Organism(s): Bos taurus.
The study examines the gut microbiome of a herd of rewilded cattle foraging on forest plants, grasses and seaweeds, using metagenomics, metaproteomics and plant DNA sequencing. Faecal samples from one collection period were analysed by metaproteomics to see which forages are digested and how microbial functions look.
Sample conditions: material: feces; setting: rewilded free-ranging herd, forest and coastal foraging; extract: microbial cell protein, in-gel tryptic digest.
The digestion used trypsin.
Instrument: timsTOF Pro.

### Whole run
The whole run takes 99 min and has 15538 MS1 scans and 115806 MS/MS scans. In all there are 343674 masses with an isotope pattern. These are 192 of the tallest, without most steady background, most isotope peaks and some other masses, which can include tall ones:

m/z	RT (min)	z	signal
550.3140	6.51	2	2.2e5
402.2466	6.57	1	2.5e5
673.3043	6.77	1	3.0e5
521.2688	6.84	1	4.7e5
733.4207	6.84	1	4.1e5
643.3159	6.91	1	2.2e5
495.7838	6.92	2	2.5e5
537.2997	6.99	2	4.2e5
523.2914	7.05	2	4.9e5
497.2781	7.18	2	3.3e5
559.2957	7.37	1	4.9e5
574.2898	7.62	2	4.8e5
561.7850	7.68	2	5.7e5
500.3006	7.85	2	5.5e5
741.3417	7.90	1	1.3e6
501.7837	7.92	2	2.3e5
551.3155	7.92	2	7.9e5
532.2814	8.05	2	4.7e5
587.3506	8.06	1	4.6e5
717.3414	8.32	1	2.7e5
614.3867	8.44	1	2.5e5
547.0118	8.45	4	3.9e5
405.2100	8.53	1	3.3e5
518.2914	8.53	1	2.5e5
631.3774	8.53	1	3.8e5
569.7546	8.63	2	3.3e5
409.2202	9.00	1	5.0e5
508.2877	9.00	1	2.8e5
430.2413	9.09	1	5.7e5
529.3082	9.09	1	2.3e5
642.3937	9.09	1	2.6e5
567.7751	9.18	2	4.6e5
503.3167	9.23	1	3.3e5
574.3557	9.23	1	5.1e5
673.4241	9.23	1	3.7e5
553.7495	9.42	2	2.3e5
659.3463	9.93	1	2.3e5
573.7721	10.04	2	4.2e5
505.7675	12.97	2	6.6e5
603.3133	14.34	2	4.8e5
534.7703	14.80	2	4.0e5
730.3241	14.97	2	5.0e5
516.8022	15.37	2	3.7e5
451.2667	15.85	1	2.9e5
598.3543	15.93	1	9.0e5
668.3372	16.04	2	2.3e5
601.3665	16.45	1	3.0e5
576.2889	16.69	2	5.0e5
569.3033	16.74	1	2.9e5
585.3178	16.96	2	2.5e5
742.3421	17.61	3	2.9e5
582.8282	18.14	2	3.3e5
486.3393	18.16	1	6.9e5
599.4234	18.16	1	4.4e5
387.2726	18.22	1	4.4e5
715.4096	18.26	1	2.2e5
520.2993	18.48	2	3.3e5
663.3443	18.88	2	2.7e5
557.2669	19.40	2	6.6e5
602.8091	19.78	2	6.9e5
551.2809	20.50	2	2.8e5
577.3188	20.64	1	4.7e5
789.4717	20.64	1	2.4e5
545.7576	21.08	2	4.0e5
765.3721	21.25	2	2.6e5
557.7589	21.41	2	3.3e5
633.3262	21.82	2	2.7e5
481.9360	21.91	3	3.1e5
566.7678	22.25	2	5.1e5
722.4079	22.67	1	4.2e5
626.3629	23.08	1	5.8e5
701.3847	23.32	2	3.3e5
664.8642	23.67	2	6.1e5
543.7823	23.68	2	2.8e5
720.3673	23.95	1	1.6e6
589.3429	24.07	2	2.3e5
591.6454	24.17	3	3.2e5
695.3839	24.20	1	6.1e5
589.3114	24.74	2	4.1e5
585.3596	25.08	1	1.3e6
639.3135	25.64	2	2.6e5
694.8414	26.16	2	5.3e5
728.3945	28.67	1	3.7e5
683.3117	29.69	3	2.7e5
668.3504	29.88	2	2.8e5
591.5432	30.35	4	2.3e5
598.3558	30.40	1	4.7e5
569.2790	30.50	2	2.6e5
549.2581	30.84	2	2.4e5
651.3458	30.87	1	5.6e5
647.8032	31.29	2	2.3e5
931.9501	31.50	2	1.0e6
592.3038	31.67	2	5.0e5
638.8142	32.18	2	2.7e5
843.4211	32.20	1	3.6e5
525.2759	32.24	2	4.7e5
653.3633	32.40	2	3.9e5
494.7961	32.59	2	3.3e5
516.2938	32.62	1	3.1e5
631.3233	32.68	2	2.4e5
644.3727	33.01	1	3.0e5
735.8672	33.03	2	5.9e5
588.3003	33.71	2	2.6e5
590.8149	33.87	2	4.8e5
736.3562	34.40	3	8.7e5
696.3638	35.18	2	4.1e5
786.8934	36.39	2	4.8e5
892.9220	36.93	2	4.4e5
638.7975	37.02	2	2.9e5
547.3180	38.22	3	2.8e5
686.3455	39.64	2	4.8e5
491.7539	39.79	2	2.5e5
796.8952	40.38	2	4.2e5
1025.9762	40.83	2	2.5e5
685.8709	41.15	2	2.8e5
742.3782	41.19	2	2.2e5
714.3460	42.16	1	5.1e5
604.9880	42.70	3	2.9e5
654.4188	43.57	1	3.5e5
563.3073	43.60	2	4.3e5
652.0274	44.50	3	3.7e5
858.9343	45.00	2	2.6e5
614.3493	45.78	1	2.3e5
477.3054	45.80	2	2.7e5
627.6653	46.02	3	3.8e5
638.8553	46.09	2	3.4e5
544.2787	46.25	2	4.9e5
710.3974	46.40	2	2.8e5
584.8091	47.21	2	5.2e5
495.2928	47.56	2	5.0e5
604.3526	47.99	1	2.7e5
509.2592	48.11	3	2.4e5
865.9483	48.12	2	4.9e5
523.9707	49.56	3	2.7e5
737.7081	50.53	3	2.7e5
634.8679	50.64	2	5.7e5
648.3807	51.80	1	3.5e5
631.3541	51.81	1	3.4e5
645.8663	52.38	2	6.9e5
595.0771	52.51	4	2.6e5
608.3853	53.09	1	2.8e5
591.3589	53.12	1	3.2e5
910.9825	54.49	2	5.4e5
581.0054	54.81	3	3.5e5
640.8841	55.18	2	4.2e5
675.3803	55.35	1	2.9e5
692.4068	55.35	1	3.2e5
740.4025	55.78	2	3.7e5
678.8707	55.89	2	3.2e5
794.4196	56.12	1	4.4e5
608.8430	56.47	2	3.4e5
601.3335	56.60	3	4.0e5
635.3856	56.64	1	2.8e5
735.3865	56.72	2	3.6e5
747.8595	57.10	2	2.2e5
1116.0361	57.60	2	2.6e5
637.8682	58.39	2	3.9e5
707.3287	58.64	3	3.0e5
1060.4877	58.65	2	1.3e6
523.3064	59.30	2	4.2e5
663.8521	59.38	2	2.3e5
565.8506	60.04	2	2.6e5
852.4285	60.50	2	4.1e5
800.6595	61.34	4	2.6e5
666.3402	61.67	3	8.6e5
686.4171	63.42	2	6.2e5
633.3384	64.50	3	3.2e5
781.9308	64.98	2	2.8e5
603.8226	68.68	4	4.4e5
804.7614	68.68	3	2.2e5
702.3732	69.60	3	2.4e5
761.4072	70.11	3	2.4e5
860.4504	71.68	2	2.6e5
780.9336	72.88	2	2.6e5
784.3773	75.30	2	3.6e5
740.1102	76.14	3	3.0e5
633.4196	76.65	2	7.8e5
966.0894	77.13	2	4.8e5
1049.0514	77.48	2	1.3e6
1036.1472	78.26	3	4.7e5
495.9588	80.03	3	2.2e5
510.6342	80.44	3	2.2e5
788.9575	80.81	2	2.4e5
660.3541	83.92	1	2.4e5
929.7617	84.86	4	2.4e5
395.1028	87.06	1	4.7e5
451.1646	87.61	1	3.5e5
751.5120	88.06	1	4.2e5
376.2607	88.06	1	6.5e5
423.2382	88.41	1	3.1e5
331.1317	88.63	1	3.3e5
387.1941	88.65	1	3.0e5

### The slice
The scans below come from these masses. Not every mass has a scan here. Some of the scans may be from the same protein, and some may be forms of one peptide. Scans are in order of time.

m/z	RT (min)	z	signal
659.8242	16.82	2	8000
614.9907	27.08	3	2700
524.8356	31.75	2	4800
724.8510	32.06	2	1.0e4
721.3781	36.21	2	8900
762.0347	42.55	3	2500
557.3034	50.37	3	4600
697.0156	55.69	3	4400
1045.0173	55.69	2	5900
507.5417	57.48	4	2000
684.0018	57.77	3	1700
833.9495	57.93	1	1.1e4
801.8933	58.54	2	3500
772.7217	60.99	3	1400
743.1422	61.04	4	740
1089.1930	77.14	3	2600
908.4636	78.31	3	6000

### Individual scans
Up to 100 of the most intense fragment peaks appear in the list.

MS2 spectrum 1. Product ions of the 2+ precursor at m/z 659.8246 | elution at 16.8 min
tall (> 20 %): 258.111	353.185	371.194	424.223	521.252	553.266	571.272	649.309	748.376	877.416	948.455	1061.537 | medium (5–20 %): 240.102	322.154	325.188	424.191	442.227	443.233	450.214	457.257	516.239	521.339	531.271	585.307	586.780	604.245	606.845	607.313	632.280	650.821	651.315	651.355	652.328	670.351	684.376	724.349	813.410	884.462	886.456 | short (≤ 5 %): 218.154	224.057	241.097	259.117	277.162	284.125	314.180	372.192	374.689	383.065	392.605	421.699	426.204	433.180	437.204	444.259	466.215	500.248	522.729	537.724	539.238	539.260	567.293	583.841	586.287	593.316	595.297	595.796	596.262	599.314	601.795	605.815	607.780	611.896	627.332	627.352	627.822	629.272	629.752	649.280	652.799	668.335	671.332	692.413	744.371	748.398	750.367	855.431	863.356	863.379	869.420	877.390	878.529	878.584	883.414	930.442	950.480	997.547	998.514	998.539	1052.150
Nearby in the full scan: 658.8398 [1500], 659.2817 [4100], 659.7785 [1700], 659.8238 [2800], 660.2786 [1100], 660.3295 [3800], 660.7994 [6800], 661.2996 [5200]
Peaks accounted for:
322.154 → y2 +M(+15.99)R
450.214 → y3 +Q
521.252 → y4 +A
649.309 → y5 +Q
748.376 → y6 +V
374.689 → y6++
877.416 → y7 +E
948.455 → y8 +A
1061.537 → y9 +L
531.271 → y9++
595.297 → y10++ +Q
258.111 → b2 +EQ
371.194 → b3 +L
442.227 → b4 +A
571.272 → b5 +E
670.351 → b6 +V
869.420 → b8 +QA
433.180 → y3-NH3
585.307 → y5-CH4SO
632.280 → y5-NH3
684.376 → y6-CH4SO
884.462 → y8-CH4SO
930.442 → y8-H2O
466.215 → y8-NH3++
997.547 → y9-CH4SO
586.287 → y10-H2O++
586.780 → y10-NH3++
240.102 → b2-H2O
353.185 → b3-H2O
424.223 → b4-H2O
553.266 → b5-H2O
652.328 → b6-H2O
627.822 → prec-CH4SO++
650.821 → prec-H2O++
651.315 → prec-NH3++
Putative peptide: EQLAEVQAQM(+15.99)R
P(correct): 99%
Source protein: Hexokinase-3 (HK3, A0A3Q1LR63)

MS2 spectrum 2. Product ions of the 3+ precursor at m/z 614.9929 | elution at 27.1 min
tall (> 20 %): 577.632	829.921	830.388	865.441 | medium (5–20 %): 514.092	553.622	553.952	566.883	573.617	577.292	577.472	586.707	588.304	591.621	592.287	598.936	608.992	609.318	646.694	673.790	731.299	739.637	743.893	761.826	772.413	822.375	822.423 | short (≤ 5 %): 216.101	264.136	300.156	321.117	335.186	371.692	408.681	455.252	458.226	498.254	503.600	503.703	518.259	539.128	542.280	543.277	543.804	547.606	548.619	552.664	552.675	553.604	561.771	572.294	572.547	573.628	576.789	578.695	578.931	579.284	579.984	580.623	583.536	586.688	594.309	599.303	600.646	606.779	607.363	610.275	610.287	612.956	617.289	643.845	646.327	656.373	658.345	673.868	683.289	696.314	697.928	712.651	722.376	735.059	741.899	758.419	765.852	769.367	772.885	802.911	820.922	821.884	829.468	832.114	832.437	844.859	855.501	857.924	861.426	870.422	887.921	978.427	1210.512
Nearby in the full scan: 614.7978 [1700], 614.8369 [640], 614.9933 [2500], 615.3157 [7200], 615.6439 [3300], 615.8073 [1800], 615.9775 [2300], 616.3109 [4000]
Peaks accounted for:
498.254 → y4
758.419 → y6 +IF
643.845 → y10++
743.893 → y12++ +TV
772.413 → y13++ +G
829.921 → y14++ +D
553.622 → y14+++
865.441 → y15++ +A
300.156 → b3 +IAD
458.226 → b5 +GT
543.277 → b10++
820.922 → y14-H2O++
608.992 → prec-H2O+++
609.318 → prec-NH3+++
553.952 → y14+++ isotope
Putative peptide: IADGTVKREDIFYTSK
P(correct): 99%
Source protein: NADP-dependent oxidoreductase domain-containing protein (LOC527068, M0QW04)

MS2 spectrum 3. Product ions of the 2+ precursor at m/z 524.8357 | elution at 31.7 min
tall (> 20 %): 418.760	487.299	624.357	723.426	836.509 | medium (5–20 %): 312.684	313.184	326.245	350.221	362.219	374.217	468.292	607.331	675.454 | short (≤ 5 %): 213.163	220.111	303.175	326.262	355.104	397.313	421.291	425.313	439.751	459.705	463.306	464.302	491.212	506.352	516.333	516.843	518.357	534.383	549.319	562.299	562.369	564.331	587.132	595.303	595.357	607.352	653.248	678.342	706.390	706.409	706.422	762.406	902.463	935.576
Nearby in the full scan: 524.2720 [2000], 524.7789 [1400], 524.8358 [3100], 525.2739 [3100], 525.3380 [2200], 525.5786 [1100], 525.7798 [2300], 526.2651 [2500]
Peaks accounted for:
303.175 → y2 +QR
374.217 → y3 +A
487.299 → y4 +L
624.357 → y5 +H
312.684 → y5++
723.426 → y6 +V
362.219 → y6++
836.509 → y7 +L
418.760 → y7++
935.576 → y8 +V
468.292 → y8++
213.163 → b2 +LV
326.245 → b3 +L
425.313 → b4 +V
562.369 → b5 +H
675.454 → b6 +L
607.331 → y5-NH3
706.409 → y6-NH3
313.184 → int LAQ
350.221 → int LVH
463.306 → int LVHL
Putative peptide: LVLVHLAQR
P(correct): 99%
Source protein: Hexokinase-3 (HK3, A0A3Q1LR63)

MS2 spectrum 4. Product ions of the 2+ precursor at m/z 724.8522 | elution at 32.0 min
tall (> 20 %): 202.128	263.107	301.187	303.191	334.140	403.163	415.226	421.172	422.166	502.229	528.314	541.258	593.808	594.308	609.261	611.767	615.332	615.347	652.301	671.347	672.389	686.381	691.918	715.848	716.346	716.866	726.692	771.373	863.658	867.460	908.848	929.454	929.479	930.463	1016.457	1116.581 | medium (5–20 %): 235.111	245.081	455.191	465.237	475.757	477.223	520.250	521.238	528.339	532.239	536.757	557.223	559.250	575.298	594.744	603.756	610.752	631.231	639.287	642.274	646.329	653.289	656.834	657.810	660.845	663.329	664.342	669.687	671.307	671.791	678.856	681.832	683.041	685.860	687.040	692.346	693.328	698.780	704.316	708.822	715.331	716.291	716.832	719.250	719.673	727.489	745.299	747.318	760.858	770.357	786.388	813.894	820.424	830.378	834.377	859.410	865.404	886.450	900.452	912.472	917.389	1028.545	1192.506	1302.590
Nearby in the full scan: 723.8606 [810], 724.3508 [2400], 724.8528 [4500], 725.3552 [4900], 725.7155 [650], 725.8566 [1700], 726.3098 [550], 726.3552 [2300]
Peaks accounted for:
301.187 → y3 +PGK
415.226 → y4 +N
528.314 → y5 +I
615.347 → y6 +S
686.381 → y7 +A
929.479 → y9 +DQ
465.237 → y9++
1028.545 → y10 +V
593.808 → y12++ +AS
263.107 → b2 +FD
334.140 → b3 +A
421.172 → b4 +S
520.250 → b5 +V
834.377 → b8 +DQA
1302.590 → b13
403.163 → b4-H2O
502.229 → b5-H2O
1016.457 → b10-H2O
235.111 → a2
715.848 → prec-H2O++
716.346 → prec-NH3++
594.308 → y12++ isotope
Putative peptide: FDASVDQASINPGK
P(correct): 99%
Source protein: Hexokinase-3 (HK3, A0A3Q1LR63)

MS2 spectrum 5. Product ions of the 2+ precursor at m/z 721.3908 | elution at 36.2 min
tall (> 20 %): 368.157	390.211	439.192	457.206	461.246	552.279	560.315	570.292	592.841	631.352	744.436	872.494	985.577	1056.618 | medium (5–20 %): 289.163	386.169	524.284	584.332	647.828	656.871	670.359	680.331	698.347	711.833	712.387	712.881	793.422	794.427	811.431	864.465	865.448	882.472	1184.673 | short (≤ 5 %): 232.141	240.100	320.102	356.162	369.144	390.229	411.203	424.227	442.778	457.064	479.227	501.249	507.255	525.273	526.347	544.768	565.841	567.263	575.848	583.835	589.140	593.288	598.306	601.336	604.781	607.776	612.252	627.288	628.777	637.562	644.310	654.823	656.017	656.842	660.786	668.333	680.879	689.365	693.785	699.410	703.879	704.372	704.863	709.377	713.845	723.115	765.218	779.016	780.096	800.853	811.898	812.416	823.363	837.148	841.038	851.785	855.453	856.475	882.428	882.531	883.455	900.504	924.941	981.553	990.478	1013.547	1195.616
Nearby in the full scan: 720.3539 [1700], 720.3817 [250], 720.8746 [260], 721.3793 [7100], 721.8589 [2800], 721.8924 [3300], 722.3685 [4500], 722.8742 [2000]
Peaks accounted for:
232.141 → y2 +GR
289.163 → y3 +G
390.211 → y4 +T
461.246 → y5 +A
560.315 → y6 +V
631.352 → y7 +A
744.436 → y8 +I
872.494 → y9 +Q
985.577 → y10 +L
1056.618 → y11 +A
1184.673 → y12 +Q
592.841 → y12++
656.871 → y13++ +Q
386.169 → b3 +EQQ
457.206 → b4 +A
570.292 → b5 +L
698.347 → b6 +Q
811.431 → b7 +I
882.472 → b8 +A
583.835 → y12-H2O++
584.332 → y12-NH3++
240.100 → b2-H2O
368.157 → b3-H2O
369.144 → b3-NH3
439.192 → b4-H2O
552.279 → b5-H2O
680.331 → b6-H2O
793.422 → b7-H2O
864.465 → b8-H2O
865.448 → b8-NH3
712.387 → prec-H2O++
712.881 → prec-NH3++
794.427 → b7-H2O isotope
Putative peptide: EQQALQIAVATGGR
P(correct): 99%
Source protein: Hexokinase-3 (HK3, A0A3Q1LR63)

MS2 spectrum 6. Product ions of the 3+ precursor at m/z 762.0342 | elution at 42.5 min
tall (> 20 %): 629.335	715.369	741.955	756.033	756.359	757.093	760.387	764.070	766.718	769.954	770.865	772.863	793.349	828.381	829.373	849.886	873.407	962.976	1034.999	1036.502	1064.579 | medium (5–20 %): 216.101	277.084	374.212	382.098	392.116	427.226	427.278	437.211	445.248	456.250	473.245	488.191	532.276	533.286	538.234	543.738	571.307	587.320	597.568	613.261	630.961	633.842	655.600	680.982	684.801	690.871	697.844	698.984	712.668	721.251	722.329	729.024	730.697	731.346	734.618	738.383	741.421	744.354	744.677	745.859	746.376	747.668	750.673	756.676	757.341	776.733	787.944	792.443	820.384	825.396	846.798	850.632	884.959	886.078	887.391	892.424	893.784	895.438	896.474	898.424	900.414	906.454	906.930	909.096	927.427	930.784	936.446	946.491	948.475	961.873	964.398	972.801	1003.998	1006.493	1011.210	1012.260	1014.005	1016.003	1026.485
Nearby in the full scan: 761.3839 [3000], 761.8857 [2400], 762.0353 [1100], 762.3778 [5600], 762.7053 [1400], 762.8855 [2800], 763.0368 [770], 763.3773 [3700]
Peaks accounted for:
374.212 → y4
445.248 → y5 +A
532.276 → y6 +S
629.335 → y7 +P
744.354 → y8 +D
873.407 → y9 +E
437.211 → y9++
793.349 → y15++
849.886 → y16++ +L
962.976 → y18++ +IL
1006.493 → y19++ +S
1034.999 → y20++ +G
216.101 → b2 +SQ
473.245 → b5 +GSI
1064.579 → b10
770.865 → b14++
828.381 → b15++ +D
1026.485 → y20-NH3++
948.475 → b9-NH3
697.844 → b13-NH3++
756.033 → prec-H2O+++
756.359 → prec-NH3+++
Putative peptide: SQGSILLEHVAEM(+15.99)EDPSAGAAR
P(correct): 99%
Source protein: Hexokinase-3 (HK3, A0A3Q1LR63)

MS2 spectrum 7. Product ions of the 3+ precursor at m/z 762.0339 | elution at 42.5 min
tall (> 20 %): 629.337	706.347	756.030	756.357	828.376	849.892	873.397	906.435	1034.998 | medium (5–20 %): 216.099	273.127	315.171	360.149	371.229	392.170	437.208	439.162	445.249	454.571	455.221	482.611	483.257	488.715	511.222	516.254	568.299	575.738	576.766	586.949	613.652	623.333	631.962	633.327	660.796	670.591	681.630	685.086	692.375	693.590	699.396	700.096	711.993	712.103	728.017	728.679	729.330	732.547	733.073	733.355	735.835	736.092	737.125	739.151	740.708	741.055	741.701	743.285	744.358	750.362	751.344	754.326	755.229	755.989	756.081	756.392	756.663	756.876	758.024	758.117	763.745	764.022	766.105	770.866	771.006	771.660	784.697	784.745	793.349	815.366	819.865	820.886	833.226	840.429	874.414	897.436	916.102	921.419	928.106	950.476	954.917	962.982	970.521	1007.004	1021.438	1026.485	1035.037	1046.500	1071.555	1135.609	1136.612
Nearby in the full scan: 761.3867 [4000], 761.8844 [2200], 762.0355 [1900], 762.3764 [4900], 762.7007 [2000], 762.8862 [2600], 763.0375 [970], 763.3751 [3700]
The same precursor as scan 6 and at about the same time. Shared peaks include scan 6's y7, y8, y9, y9++, y15++, y16++, y18++ and y20++.
Peaks accounted for:
445.249 → y5
629.337 → y7 +PS
315.171 → y7++
744.358 → y8 +D
873.397 → y9 +E
437.208 → y9++
793.349 → y15++
849.892 → y16++ +L
906.435 → y17++ +L
962.982 → y18++ +I
1034.998 → y20++ +GS
216.099 → b2 +SQ
360.149 → b4 +GS
699.396 → b7 +ILL
483.257 → b9++ +EH
1135.609 → b11 +VA
568.299 → b11++
706.347 → b13++ +EM(+15.99)
770.866 → b14++ +E
828.376 → b15++ +D
897.436 → y17-H2O++
1026.485 → y20-NH3++
455.221 → b5-H2O
819.865 → b15-NH3++
1046.500 → b21-H2O++
756.030 → prec-H2O+++
756.357 → prec-NH3+++
371.229 → int GSIL
1136.612 → b11 isotope
Putative peptide: SQGSILLEHVAEM(+15.99)EDPSAGAAR
P(correct): 99%
Source protein: Hexokinase-3 (HK3, A0A3Q1LR63)

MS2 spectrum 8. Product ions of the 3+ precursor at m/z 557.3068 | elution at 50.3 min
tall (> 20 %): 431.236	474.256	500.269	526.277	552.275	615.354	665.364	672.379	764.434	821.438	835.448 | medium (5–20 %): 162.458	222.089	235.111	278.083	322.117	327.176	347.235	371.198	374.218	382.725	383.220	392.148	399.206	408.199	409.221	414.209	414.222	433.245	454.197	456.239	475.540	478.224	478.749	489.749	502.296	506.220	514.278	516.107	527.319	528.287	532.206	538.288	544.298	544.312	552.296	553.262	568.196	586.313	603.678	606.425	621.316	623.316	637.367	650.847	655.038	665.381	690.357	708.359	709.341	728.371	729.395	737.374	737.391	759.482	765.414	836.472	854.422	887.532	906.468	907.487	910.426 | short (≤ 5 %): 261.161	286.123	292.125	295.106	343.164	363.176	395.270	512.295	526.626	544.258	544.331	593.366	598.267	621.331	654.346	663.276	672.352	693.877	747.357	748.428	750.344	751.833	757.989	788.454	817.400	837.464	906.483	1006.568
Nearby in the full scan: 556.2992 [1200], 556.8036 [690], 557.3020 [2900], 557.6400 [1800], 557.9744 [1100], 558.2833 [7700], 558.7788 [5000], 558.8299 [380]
Peaks accounted for:
374.218 → y3 +AQR
431.236 → y4 +G
544.312 → y5 +L
615.354 → y6 +A
672.379 → y7 +G
835.448 → y8 +Y
906.483 → y9 +A
552.275 → b5
665.364 → b6 +L
764.434 → b7 +V
382.725 → b7++
528.287 → b10++ +AYG
414.209 → y4-NH3
322.117 → b3-H2O
637.367 → a6
Putative peptide: SHDIVLVAYGALGAQR
P(correct): 99%
Source protein: NADP-dependent oxidoreductase domain-containing protein (LOC527068, M0QW04)

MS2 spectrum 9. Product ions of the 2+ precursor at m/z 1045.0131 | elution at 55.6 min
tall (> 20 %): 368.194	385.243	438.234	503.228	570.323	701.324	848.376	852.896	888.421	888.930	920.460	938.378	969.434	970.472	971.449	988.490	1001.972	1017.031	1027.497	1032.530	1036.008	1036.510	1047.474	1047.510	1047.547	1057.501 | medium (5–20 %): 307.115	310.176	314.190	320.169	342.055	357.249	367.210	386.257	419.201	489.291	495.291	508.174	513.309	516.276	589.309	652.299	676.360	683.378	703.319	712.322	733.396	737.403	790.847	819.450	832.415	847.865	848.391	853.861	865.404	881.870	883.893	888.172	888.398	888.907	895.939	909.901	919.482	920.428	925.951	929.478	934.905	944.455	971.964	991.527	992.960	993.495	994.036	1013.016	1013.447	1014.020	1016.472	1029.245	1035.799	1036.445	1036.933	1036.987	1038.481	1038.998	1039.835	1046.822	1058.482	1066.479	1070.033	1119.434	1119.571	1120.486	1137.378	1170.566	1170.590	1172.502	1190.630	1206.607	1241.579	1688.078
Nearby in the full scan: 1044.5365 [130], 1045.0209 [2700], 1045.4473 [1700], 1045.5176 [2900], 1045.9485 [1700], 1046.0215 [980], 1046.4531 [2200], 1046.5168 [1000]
Peaks accounted for:
310.176 → y2 +YK
438.234 → y4 +AG
970.472 → y9
1057.501 → y10 +S
1170.590 → y11 +L
852.896 → y16++
888.421 → y17++ +A
385.243 → b4
513.309 → b5 +Q
570.323 → b6 +G
733.396 → b7 +Y
1032.530 → b10 +DAL
1119.571 → b11 +S
1206.607 → b12 +S
495.291 → b5-H2O
357.249 → a4
1013.016 → prec-CH4SO++
1036.008 → prec-H2O++
1036.510 → prec-NH3++
888.930 → y17++ isotope
Putative peptide: VTIAQGYDALSSM(+15.99)ANIAGYK
P(correct): 99%
Source protein: NAD(P) transhydrogenase, mitochondrial (NNT, P11024)

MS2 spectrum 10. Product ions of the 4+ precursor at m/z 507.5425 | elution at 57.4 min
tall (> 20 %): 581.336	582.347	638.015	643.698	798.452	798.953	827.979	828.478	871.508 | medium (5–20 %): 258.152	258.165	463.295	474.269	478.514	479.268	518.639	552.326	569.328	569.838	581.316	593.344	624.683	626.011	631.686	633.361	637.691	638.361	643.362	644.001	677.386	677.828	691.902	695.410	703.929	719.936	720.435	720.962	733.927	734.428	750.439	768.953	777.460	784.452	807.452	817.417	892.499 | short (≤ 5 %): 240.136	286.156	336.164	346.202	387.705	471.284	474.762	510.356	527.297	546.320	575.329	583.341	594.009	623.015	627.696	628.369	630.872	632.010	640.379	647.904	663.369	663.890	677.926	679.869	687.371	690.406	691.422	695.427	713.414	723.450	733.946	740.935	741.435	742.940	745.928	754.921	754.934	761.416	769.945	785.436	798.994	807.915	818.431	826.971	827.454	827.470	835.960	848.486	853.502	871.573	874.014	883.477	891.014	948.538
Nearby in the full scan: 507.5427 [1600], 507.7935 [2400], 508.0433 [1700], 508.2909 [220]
Peaks accounted for:
463.295 → y8++
569.328 → y10++ +PD
703.929 → y12++ +LR
777.460 → y13++ +F
518.639 → y13+++
827.979 → y14++ +T
552.326 → y14+++
871.508 → y15++ +S
581.336 → y15+++
643.362 → y16+++ +W
286.156 → b2 +VW
784.452 → b13++
627.696 → b16+++ +ALE
695.427 → y6-H2O
695.410 → y12-NH3++
768.953 → y13-NH3++
258.165 → a2
643.698 → y16+++ isotope
828.478 → y14++ isotope
Putative peptide: VWSTFLRPDLVRPALEK
P(correct): 99%
Source protein: NADP-dependent oxidoreductase domain-containing protein (LOC527068, M0QW04)

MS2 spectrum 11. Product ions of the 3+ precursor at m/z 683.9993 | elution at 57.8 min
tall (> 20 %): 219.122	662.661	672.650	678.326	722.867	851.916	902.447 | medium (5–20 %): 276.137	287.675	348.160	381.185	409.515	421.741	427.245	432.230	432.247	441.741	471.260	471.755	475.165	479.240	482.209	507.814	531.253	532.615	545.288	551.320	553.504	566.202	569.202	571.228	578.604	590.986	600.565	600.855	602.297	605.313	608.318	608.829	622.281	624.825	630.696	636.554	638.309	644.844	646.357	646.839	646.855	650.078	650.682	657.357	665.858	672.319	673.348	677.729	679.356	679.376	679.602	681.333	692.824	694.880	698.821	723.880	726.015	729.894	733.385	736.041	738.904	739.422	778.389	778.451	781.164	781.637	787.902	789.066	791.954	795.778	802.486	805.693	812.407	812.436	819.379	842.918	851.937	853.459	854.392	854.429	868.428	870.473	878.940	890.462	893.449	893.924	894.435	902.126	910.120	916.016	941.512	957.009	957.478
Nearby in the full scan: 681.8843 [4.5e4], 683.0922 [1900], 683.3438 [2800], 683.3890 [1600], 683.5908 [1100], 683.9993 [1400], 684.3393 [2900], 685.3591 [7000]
Peaks accounted for:
551.320 → y4
679.376 → y5 +Q
778.451 → y6 +V
941.512 → y7 +Y
471.260 → y7++
608.829 → y9++ +QF
722.867 → y11++ +DI
851.916 → y13++ +EE
902.447 → y14++ +T
348.160 → b3 +M(+15.99)VT
778.389 → y12-H2O++
842.918 → y13-H2O++
893.449 → y14-H2O++
893.924 → y14-NH3++
678.326 → prec-NH3+++
475.165 → int TEED
Putative peptide: M(+15.99)VTEEDIQFYVQEFKK
P(correct): 99%
Source protein: Epoxide hydrolase 2 (EPHX2, F6QS88)

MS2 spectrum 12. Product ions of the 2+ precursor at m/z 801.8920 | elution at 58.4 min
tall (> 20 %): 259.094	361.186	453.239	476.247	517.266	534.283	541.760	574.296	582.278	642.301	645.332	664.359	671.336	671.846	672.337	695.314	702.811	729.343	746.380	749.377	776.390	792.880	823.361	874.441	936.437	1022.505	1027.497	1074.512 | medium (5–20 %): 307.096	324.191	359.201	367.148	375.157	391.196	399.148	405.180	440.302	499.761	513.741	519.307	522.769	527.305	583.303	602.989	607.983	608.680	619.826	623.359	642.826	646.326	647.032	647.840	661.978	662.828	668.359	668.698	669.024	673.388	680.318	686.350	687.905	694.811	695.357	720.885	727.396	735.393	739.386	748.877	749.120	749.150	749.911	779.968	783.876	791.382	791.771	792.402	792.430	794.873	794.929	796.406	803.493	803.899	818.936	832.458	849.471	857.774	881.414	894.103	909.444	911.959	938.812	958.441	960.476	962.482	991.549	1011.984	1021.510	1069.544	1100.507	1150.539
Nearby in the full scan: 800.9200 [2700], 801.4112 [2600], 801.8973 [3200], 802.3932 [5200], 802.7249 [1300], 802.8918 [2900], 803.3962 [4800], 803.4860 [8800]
Peaks accounted for:
361.186 → y3 +GER
517.266 → y5 +GV
574.296 → y6 +G
645.332 → y7 +A
746.380 → y8 +T
874.441 → y9 +Q
1021.510 → y10 +F
1150.539 → y11 +E
324.191 → b3 +(-17.03)-QLV
453.239 → b4 +E
582.278 → b5 +E
729.343 → b6 +F
958.441 → b8 +QT
792.880 → prec-H2O++
405.180 → int EFQ
Putative peptide: (-17.03)-QLVEEFQTAGGVGER
P(correct): 99%
Source protein: Carnitine O-acetyltransferase (CRAT, Q08DN5)

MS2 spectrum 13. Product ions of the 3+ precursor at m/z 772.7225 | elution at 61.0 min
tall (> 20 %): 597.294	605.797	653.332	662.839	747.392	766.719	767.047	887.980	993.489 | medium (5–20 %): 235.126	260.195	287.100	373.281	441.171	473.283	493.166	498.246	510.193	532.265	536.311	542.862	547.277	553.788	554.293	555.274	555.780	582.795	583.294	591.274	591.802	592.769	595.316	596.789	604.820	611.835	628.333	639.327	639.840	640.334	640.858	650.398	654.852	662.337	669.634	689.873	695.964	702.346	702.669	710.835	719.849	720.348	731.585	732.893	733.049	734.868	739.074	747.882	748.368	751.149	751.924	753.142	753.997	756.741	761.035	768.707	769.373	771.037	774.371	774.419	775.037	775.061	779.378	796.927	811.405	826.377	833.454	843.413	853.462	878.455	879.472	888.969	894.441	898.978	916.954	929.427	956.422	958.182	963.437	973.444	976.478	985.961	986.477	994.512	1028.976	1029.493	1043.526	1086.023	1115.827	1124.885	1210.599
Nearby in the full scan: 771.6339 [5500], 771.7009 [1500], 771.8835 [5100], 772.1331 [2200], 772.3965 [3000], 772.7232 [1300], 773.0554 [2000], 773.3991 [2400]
Peaks accounted for: nothing assigned
Putative peptide: unidentified

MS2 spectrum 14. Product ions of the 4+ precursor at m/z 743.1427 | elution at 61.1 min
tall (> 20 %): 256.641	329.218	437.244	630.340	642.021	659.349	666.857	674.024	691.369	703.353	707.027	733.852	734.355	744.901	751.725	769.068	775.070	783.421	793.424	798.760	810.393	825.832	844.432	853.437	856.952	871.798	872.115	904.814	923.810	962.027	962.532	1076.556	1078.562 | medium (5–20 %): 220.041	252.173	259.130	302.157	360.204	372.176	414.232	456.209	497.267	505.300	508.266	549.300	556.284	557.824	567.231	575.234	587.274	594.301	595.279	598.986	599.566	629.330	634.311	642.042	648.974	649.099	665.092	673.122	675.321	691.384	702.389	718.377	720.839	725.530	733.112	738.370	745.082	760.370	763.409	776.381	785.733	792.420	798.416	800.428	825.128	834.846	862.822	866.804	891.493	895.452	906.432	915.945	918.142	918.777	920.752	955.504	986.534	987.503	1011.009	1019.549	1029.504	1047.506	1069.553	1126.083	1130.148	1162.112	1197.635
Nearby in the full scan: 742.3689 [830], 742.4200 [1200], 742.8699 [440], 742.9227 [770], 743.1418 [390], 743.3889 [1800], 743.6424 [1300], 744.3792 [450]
Peaks accounted for: nothing assigned
Putative peptide: none found

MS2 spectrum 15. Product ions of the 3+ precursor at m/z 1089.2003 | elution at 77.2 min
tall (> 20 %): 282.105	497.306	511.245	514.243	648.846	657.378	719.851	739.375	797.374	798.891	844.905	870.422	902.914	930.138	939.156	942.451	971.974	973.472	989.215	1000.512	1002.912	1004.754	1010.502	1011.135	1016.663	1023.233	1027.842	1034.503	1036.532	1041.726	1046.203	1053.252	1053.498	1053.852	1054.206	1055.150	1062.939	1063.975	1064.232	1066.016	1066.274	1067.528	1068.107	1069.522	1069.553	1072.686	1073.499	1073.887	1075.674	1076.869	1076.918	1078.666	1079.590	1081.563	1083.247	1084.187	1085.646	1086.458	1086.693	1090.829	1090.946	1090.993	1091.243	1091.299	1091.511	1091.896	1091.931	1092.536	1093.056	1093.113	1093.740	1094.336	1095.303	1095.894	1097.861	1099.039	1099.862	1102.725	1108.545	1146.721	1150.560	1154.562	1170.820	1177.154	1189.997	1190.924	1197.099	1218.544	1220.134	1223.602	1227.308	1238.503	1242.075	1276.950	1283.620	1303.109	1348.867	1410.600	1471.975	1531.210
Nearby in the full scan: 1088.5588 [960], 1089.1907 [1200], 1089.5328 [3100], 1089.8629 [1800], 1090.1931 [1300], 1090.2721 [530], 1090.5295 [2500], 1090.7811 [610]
Peaks accounted for: nothing assigned
Putative peptide: no confident match

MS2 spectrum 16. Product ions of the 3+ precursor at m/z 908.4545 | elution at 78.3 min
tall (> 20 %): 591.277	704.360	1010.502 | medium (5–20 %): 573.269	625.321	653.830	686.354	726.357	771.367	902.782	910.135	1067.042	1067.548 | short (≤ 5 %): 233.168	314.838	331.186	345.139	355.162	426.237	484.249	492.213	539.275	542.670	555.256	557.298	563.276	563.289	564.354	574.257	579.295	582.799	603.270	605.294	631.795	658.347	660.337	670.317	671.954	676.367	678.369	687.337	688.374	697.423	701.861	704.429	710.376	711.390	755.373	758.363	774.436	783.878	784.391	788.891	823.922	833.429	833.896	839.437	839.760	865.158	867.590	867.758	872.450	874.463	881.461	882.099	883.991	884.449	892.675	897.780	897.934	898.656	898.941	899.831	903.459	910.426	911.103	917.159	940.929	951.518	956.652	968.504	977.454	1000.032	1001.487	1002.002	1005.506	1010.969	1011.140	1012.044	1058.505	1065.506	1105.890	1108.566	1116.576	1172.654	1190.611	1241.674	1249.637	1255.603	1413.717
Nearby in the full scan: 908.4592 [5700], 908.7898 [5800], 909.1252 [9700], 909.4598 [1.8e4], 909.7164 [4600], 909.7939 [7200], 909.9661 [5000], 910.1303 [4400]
Peaks accounted for:
579.295 → y5
726.357 → y6 +F
839.437 → y7 +L
484.249 → y8++ +Q
1249.637 → y11 +PGQ
625.321 → y11++
653.830 → y12++ +G
710.376 → y13++ +L
783.878 → y14++ +M(+15.99)
833.429 → y15++ +V
897.934 → y16++ +E
1010.502 → y18++ +PQ
1067.042 → y19++ +I
1116.576 → y20++ +V
345.139 → b3 +SQE
492.213 → b4 +F
591.277 → b5 +V
704.360 → b6 +I
1058.505 → b9 +PQE
355.162 → y6-NH3++
539.275 → y9-H2O++
701.861 → y13-NH3++
1001.487 → y18-H2O++
1002.002 → y18-NH3++
573.269 → b5-H2O
574.257 → b5-NH3
686.354 → b6-H2O
687.337 → b6-NH3
784.391 → b7-NH3
676.367 → a6
902.782 → prec-NH3+++
1067.548 → y19++ isotope
Putative peptide: SQEFVIPQEVM(+15.99)LGPGQQLFDFAAR
P(correct): 99%
Source protein: Hexokinase-3 (HK3, A0A3Q1LR63)

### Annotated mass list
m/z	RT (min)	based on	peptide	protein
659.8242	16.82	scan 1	EQLAEVQAQM(+15.99)R	HK3
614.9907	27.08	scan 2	IADGTVKREDIFYTSK	NADP-dependent oxidoreductase domain-containing protein (M0QW04)
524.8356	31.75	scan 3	LVLVHLAQR	HK3
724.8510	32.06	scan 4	FDASVDQASINPGK	HK3
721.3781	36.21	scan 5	EQQALQIAVATGGR	HK3
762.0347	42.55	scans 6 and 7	SQGSILLEHVAEM(+15.99)EDPSAGAAR	HK3
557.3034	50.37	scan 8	SHDIVLVAYGALGAQR	NADP-dependent oxidoreductase domain-containing protein (M0QW04)
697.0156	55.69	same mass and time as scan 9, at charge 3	VTIAQGYDALSSM(+15.99)ANIAGYK	NNT
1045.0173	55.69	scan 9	VTIAQGYDALSSM(+15.99)ANIAGYK	NNT
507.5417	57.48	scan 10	VWSTFLRPDLVRPALEK	NADP-dependent oxidoreductase domain-containing protein (M0QW04)
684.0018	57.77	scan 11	M(+15.99)VTEEDIQFYVQEFKK	EPHX2
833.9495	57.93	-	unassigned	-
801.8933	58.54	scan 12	(-17.03)-QLVEEFQTAGGVGER	CRAT
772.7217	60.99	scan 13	unassigned	-
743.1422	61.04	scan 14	unassigned	-
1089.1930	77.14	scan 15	unassigned	-
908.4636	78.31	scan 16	SQEFVIPQEVM(+15.99)LGPGQQLFDFAAR	HK3

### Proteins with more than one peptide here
- Scans 1, 3, 4, 5, 6, 7 and 16: 6 peptides of Hexokinase-3 (HK3, A0A3Q1LR63). These scans cover residues 122-145, 321-329, 343-364, 415-428, 495-505 and 732-745 of its 924 residues.
- Scans 2, 8 and 10: 3 peptides of NADP-dependent oxidoreductase domain-containing protein (LOC527068, M0QW04). These scans cover residues 69-101 and 208-223 of its 323 residues.